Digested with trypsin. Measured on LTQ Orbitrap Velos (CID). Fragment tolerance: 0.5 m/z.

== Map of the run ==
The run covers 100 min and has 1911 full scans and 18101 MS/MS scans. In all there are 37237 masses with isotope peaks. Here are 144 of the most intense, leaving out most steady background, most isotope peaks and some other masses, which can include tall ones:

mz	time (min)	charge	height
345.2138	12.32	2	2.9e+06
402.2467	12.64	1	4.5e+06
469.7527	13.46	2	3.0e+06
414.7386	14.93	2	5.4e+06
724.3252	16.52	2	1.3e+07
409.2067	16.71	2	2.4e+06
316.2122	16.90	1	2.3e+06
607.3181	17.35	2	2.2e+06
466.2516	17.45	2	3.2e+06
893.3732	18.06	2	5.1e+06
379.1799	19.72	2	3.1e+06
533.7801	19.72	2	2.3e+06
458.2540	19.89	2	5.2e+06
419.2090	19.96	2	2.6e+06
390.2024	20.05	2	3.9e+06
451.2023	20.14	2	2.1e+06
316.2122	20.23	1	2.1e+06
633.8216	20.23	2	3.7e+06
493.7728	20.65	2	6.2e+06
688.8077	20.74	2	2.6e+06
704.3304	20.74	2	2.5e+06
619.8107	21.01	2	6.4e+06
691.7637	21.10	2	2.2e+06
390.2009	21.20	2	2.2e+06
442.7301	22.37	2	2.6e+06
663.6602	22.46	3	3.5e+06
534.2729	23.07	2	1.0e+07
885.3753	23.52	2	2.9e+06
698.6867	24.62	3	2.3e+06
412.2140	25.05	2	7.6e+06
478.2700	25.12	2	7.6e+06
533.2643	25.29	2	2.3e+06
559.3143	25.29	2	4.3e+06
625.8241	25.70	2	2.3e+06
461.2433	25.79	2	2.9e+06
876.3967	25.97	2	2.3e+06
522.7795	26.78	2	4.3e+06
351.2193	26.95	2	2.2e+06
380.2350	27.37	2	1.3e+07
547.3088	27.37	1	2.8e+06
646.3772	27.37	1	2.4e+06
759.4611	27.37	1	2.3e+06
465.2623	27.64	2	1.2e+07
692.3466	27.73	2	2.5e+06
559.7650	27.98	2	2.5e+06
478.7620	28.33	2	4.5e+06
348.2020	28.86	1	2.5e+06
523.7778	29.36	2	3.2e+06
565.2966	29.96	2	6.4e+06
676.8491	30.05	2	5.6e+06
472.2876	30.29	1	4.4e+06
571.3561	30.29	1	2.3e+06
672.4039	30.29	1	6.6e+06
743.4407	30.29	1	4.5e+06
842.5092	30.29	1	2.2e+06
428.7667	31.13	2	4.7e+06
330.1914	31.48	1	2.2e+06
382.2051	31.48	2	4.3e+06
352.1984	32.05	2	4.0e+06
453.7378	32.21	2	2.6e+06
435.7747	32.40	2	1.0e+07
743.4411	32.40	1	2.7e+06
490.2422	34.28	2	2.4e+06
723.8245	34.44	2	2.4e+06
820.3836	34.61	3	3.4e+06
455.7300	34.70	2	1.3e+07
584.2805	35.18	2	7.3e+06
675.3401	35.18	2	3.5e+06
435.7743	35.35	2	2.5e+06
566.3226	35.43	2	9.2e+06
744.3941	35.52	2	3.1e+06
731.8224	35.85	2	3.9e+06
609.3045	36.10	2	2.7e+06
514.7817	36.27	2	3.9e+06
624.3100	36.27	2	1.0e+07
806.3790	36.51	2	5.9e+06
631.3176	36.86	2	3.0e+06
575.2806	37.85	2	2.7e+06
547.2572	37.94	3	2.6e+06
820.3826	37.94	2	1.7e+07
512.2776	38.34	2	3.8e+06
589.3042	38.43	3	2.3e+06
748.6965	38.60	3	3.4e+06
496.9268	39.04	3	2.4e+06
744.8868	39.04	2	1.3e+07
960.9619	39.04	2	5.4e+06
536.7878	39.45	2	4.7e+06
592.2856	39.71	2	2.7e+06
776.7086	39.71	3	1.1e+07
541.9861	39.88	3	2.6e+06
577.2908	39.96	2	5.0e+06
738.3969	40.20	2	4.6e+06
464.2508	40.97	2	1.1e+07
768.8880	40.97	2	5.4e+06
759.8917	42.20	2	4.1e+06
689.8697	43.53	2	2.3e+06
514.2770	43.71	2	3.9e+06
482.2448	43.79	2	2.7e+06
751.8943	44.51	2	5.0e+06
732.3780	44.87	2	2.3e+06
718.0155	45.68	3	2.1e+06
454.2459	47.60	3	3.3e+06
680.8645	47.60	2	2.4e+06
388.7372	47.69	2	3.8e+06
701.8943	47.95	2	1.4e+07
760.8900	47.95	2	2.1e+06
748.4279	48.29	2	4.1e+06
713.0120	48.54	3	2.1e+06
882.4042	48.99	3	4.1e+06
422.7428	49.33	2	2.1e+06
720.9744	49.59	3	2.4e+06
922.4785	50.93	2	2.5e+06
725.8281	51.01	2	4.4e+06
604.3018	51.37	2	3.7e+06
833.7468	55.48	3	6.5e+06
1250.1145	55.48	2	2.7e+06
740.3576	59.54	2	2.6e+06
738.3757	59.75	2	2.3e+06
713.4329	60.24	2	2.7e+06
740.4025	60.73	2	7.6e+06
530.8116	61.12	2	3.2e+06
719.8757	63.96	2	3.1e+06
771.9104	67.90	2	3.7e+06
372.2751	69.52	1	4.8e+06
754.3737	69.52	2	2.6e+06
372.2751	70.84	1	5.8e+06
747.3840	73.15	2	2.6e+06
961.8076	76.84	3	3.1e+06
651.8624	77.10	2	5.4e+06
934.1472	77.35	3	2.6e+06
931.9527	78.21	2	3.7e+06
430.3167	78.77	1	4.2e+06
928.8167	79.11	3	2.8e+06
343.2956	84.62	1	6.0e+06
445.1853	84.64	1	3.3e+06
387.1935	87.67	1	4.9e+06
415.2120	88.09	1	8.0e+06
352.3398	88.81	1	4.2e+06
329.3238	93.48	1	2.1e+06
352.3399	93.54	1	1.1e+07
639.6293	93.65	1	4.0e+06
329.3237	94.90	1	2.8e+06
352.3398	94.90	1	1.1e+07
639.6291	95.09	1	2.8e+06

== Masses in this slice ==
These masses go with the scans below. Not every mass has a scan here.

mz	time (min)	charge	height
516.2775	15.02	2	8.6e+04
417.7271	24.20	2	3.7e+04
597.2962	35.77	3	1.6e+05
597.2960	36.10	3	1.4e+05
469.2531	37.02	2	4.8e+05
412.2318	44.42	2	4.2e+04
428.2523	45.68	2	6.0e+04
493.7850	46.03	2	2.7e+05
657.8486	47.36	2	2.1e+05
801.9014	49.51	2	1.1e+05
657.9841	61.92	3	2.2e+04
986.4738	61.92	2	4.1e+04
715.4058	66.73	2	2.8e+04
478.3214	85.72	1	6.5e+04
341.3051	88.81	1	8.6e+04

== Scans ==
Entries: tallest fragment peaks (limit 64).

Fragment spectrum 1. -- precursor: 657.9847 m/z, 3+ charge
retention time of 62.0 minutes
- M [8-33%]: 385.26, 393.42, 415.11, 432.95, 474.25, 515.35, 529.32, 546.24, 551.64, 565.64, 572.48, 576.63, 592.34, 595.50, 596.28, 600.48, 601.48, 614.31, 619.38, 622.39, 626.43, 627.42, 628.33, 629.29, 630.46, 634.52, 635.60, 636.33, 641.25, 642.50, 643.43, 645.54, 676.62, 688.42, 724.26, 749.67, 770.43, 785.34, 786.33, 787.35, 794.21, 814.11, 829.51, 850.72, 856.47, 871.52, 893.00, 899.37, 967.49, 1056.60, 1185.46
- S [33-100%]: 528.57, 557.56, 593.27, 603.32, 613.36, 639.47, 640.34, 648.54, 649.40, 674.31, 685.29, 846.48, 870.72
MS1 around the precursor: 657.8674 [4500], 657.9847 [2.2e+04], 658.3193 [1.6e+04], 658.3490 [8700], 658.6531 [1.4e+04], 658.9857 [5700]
Putative IDs:
1) SPNPENQEAFALAEELGR (90%)
What each peak is: [(474.25, "y4"), (603.32, "y5"), (674.31, "y6"), (787.35, "y7"), (724.26, "y13++"), (557.56, "b10++"), (1185.46, "b11"), (593.27, "b11++"), (685.29, "b13++"), (870.72, "b16++"), (899.37, "b17++")]

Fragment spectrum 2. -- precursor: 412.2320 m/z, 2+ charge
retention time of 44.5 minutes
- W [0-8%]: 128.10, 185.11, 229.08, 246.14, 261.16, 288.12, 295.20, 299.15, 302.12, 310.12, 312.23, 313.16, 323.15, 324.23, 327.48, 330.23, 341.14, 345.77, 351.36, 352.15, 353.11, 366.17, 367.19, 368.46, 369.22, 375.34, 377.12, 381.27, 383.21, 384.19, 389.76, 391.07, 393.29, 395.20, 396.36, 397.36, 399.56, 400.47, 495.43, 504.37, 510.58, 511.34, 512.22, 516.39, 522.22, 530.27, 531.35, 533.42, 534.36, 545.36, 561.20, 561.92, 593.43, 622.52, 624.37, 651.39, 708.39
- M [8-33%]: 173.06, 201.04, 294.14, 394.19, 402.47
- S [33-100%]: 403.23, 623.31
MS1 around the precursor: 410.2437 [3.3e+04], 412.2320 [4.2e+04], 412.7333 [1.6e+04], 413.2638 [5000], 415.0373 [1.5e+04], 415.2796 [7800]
Putative IDs: no peptide assigned

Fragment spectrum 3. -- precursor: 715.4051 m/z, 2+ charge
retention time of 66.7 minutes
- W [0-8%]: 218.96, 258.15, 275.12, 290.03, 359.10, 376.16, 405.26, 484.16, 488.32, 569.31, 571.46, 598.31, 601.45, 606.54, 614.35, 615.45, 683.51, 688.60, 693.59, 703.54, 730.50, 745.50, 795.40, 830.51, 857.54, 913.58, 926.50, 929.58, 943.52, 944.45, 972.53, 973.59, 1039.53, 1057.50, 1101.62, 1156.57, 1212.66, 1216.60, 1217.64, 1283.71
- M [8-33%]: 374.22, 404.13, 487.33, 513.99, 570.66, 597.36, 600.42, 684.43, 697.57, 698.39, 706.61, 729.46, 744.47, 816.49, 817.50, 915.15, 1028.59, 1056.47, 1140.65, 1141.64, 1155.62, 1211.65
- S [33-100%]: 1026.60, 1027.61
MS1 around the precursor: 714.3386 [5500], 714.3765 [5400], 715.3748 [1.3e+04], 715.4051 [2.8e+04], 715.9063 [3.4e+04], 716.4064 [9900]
Putative IDs:
1) FAANPLSEILVQK (99%)
What each peak is: [(275.12, "y2"), (374.22, "y3"), (487.33, "y4"), (600.42, "y5"), (729.46, "y6"), (816.49, "y7"), (929.58, "y8"), (1026.60, "y9"), (513.99, "y9++"), (1140.65, "y10"), (1211.65, "y11"), (606.54, "y11++"), (218.96, "b2"), (290.03, "b3"), (404.13, "b4"), (614.35, "b6"), (830.51, "b8"), (943.52, "b9"), (1056.47, "b10"), (1155.62, "b11"), (1283.71, "b12"), (258.15, "y2-NH3"), (484.16, "b5-NH3"), (926.50, "b9-NH3"), (1039.53, "b10-NH3"), (376.16, "a4"), (597.36, "b6-NH3 or y11-H2O++"), (706.61, "precursor-H2O++"), (405.26, "b4 isotope"), (488.32, "y4 isotope"), (601.45, "y5 isotope"), (730.50, "y6 isotope"), (817.50, "y7 isotope"), (944.45, "b9 isotope"), (1027.61, "y9 isotope"), (1057.50, "b10 isotope"), (1141.64, "y10 isotope"), (1156.57, "b11 isotope"), (1212.66, "y11 isotope")]

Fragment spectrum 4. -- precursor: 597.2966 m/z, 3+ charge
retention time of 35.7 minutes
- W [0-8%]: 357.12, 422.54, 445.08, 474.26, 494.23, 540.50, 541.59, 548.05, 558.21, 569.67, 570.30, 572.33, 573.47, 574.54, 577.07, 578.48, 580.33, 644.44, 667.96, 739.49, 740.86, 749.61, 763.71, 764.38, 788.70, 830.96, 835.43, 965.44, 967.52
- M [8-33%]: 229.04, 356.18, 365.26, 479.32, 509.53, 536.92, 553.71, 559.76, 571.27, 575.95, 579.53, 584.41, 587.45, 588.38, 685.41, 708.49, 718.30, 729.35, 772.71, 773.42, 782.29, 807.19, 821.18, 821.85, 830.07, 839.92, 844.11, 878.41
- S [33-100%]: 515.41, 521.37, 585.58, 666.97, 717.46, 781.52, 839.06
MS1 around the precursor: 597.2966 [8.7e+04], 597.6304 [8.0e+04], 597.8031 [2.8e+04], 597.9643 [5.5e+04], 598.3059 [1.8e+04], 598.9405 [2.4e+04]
Putative IDs:
1) IDQTM[+15.9949]IDLDGTPNKGR (99%)
What each peak is: [(474.26, "y4"), (571.27, "y5"), (729.35, "y7"), (365.26, "y7++"), (479.32, "y9++"), (536.92, "y10++"), (666.97, "y12++"), (717.46, "y13++"), (781.52, "y14++"), (521.37, "y14+++"), (839.06, "y15++"), (229.04, "b2"), (584.41, "y11-H2O++"), (708.49, "y13-H2O++"), (830.07, "y15-H2O++"), (559.76, "b10++ or y15+++"), (572.33, "y5 isotope")]

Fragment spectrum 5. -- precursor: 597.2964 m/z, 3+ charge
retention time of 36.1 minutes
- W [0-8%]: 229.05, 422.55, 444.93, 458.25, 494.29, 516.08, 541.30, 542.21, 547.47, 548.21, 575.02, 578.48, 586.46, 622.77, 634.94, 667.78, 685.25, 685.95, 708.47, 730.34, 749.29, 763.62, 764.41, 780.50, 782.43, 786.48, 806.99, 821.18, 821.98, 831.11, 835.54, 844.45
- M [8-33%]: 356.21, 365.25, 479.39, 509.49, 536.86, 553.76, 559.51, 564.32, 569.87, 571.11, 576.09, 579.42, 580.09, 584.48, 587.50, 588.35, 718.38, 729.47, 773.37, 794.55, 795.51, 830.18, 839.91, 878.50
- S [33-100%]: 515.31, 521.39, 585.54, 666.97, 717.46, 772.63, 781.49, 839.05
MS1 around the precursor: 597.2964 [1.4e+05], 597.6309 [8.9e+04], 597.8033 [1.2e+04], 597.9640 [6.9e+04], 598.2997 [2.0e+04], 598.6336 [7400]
The same precursor as scan 4 and at about the same time. The peaks in common include scan 4's y7++, y9++, y10++, y12++, y13++, y14++, y14+++ and y15++.
Putative IDs:
1) IDQTM[+15.9949]IDLDGTPNKGR (99%)
What each peak is: [(729.47, "y7"), (365.25, "y7++"), (844.45, "y8"), (479.39, "y9++"), (536.86, "y10++"), (666.97, "y12++"), (717.46, "y13++"), (781.49, "y14++"), (521.39, "y14+++"), (839.05, "y15++"), (229.05, "b2"), (458.25, "b4"), (584.48, "y11-H2O++"), (730.34, "y7 isotope")]

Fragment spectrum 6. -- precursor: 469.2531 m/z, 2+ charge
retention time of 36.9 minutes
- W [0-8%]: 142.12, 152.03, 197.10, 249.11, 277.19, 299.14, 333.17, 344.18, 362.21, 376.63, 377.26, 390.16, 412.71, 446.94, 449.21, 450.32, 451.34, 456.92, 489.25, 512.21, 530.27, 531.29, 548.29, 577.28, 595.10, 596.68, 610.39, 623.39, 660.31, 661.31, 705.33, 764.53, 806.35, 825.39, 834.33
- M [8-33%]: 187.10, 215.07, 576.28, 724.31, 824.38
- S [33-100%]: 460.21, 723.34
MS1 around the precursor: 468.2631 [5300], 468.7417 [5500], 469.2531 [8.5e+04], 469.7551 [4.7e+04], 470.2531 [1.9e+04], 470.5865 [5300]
Putative IDs:
1) TIFEGKDK (70%)
What each peak is: [(390.16, "y3"), (576.28, "y5"), (723.34, "y6"), (215.07, "b2"), (362.21, "b3"), (344.18, "b3-H2O"), (530.27, "b5-H2O"), (187.10, "a2"), (460.21, "precursor-H2O++"), (577.28, "y5 isotope"), (724.31, "y6 isotope")]

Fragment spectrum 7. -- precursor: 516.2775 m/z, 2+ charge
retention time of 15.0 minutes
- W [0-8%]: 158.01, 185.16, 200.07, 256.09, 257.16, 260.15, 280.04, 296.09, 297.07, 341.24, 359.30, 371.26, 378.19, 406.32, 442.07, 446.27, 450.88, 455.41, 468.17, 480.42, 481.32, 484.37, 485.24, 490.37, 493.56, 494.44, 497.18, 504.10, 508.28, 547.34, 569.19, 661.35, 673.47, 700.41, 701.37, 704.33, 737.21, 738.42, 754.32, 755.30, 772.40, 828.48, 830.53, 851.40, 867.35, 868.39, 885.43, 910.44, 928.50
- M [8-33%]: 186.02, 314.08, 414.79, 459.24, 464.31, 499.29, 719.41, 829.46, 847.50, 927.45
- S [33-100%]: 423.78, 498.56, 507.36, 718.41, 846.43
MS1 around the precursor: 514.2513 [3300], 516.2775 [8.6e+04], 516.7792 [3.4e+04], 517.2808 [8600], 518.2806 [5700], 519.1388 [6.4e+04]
Putative IDs:
1) NAQGNTSVIK (99%)
What each peak is: [(260.15, "y2"), (359.30, "y3"), (446.27, "y4"), (547.34, "y5"), (661.35, "y6"), (718.41, "y7"), (846.43, "y8"), (423.78, "y8++"), (459.24, "y9++"), (186.02, "b2"), (314.08, "b3"), (371.26, "b4"), (772.40, "b8"), (885.43, "b9"), (341.24, "y3-H2O"), (700.41, "y7-H2O"), (701.37, "y7-NH3"), (828.48, "y8-H2O"), (829.46, "y8-NH3"), (414.79, "y8-H2O++"), (296.09, "b3-H2O"), (297.07, "b3-NH3"), (468.17, "b5-NH3"), (569.19, "b6-NH3"), (754.32, "b8-H2O"), (755.30, "b8-NH3"), (867.35, "b9-H2O"), (868.39, "b9-NH3"), (158.01, "a2"), (507.36, "precursor-H2O++"), (719.41, "y7 isotope"), (830.53, "y8-NH3 isotope"), (847.50, "y8 isotope")]

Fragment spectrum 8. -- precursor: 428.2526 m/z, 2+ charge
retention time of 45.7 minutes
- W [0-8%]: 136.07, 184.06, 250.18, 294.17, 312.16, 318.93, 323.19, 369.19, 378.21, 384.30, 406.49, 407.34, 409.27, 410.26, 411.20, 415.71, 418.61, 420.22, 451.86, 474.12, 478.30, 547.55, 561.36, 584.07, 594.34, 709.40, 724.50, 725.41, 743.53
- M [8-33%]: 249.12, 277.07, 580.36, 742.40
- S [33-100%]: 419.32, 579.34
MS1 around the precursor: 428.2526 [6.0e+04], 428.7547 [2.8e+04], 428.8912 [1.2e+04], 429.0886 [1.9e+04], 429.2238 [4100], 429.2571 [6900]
Putative IDs:
1) LYTALFK (99%)
What each peak is: [(478.30, "y4"), (579.34, "y5"), (742.40, "y6"), (277.07, "b2"), (378.21, "b3"), (249.12, "a2"), (419.32, "precursor-H2O++"), (136.07, "immonium Y"), (580.36, "y5 isotope"), (743.53, "y6 isotope")]

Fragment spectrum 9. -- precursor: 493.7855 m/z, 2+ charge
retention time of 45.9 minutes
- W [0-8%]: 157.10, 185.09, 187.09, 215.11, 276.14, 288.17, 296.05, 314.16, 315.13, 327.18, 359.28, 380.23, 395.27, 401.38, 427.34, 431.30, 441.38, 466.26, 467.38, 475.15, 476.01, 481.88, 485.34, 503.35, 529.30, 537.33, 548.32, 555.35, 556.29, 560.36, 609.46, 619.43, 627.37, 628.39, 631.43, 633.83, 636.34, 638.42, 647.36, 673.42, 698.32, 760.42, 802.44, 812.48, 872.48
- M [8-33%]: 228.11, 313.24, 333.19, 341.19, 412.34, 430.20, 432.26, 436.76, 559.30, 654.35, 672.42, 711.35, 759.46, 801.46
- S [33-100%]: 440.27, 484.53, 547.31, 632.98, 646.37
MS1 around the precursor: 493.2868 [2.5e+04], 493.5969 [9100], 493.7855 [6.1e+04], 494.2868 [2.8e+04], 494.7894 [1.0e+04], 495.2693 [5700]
Putative IDs:
1) GGLLVDVGTR (99%)
What each peak is: [(276.14, "y2"), (333.19, "y3"), (432.26, "y4"), (547.31, "y5"), (646.37, "y6"), (759.46, "y7"), (380.23, "y7++"), (872.48, "y8"), (436.76, "y8++"), (228.11, "b3"), (341.19, "b4"), (440.27, "b5"), (555.35, "b6"), (654.35, "b7"), (711.35, "b8"), (812.48, "b9"), (157.10, "y1-H2O"), (529.30, "y5-H2O"), (628.39, "y6-H2O"), (537.33, "b6-H2O"), (636.34, "b7-H2O"), (313.24, "a4"), (484.53, "precursor-H2O++"), (441.38, "b5 isotope"), (548.32, "y5 isotope"), (556.29, "b6 isotope"), (647.36, "y6 isotope"), (760.42, "y7 isotope")]

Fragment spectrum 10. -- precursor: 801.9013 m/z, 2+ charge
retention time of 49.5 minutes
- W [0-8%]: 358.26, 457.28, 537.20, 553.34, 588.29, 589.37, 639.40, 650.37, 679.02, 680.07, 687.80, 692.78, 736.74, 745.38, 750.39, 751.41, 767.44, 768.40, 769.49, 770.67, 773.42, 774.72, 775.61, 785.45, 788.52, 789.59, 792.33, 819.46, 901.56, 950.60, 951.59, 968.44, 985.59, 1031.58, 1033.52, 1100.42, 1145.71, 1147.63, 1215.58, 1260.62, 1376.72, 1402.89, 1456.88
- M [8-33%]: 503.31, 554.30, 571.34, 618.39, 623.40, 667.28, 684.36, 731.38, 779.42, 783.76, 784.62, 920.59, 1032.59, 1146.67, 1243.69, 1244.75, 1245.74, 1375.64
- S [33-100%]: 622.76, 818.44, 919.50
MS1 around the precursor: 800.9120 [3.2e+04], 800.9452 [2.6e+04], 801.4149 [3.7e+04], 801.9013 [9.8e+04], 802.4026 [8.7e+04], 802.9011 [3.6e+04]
Putative IDs:
1) INDNNITSLDDLQK (99%)
What each peak is: [(503.31, "y4"), (618.39, "y5"), (731.38, "y6"), (818.44, "y7"), (919.50, "y8"), (1032.59, "y9"), (1146.67, "y10"), (1260.62, "y11"), (1375.64, "y12"), (745.38, "y13++"), (457.28, "b4"), (571.34, "b5"), (684.36, "b6"), (785.45, "b7"), (985.59, "b9"), (1100.42, "b10"), (1215.58, "b11"), (901.56, "y8-H2O"), (1243.69, "y11-NH3"), (553.34, "b5-H2O"), (554.30, "b5-NH3"), (667.28, "b6-NH3"), (767.44, "b7-H2O"), (768.40, "b7-NH3"), (968.44, "b9-NH3"), (769.49, "b7-NH3 isotope"), (819.46, "y7 isotope"), (920.59, "y8 isotope"), (1033.52, "y9 isotope"), (1147.63, "y10 isotope"), (1376.72, "y12 isotope")]

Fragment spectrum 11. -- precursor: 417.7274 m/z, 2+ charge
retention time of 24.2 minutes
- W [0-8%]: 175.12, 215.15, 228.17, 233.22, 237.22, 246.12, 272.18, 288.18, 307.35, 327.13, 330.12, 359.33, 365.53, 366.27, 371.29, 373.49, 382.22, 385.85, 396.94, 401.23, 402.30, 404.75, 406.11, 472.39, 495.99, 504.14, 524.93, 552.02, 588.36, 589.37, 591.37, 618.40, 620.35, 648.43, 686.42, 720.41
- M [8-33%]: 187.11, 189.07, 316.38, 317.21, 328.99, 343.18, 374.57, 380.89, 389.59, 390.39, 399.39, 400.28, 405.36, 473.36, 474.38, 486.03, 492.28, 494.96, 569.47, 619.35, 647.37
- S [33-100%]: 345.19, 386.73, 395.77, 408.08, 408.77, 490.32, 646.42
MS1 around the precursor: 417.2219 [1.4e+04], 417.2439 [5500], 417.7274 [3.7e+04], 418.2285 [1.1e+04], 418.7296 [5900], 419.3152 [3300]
Putative IDs:
1) TSGVFAPR (90%)
What each peak is: [(175.12, "y1"), (272.18, "y2"), (343.18, "y3"), (490.32, "y4"), (589.37, "y5"), (646.42, "y6"), (189.07, "b2"), (246.12, "b3"), (345.19, "b4"), (492.28, "b5"), (228.17, "b3-H2O"), (327.13, "b4-H2O"), (317.21, "a4"), (408.77, "precursor-H2O++"), (647.37, "y6 isotope")]

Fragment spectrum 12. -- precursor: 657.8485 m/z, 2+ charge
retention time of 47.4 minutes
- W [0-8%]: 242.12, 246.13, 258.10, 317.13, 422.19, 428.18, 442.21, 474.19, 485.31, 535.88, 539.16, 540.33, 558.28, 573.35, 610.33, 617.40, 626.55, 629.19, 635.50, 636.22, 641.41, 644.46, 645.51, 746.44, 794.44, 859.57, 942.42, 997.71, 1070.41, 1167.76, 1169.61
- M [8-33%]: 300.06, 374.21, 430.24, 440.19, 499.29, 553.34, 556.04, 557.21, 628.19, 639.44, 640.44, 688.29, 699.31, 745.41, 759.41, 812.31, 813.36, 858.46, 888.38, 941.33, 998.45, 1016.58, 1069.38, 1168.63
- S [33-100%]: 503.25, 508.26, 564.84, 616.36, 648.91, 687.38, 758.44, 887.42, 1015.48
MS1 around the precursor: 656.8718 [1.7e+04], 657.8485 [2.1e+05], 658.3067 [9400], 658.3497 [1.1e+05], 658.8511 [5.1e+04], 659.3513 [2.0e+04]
Putative IDs:
1) DAIQEAAIEGAVK (99%)
What each peak is: [(246.13, "y2"), (317.13, "y3"), (374.21, "y4"), (503.25, "y5"), (616.36, "y6"), (687.38, "y7"), (758.44, "y8"), (887.42, "y9"), (1015.48, "y10"), (508.26, "y10++"), (564.84, "y11++"), (300.06, "b3"), (428.18, "b4"), (557.21, "b5"), (628.19, "b6"), (699.31, "b7"), (812.31, "b8"), (941.33, "b9"), (998.45, "b10"), (1069.38, "b11"), (1168.63, "b12"), (485.31, "y5-H2O"), (539.16, "b5-H2O"), (610.33, "b6-H2O"), (794.44, "b8-H2O"), (648.91, "precursor-H2O++"), (558.28, "b5 isotope"), (617.40, "y6 isotope"), (629.19, "b6 isotope"), (688.29, "y7 isotope"), (759.41, "y8 isotope"), (813.36, "b8 isotope"), (888.38, "y9 isotope"), (942.42, "b9 isotope"), (1016.58, "y10 isotope"), (1070.41, "b11 isotope"), (1169.61, "b12 isotope")]

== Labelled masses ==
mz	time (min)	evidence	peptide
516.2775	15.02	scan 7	NAQGNTSVIK
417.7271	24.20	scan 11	TSGVFAPR
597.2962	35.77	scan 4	IDQTM[+15.9949]IDLDGTPNKGR
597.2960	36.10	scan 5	IDQTM[+15.9949]IDLDGTPNKGR
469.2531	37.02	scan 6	TIFEGKDK (uncertain)
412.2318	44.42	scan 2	unlabelled
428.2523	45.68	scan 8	LYTALFK
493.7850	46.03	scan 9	GGLLVDVGTR
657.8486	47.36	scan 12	DAIQEAAIEGAVK
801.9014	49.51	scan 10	INDNNITSLDDLQK
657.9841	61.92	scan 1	SPNPENQEAFALAEELGR
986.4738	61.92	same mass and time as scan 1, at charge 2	SPNPENQEAFALAEELGR
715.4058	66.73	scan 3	FAANPLSEILVQK
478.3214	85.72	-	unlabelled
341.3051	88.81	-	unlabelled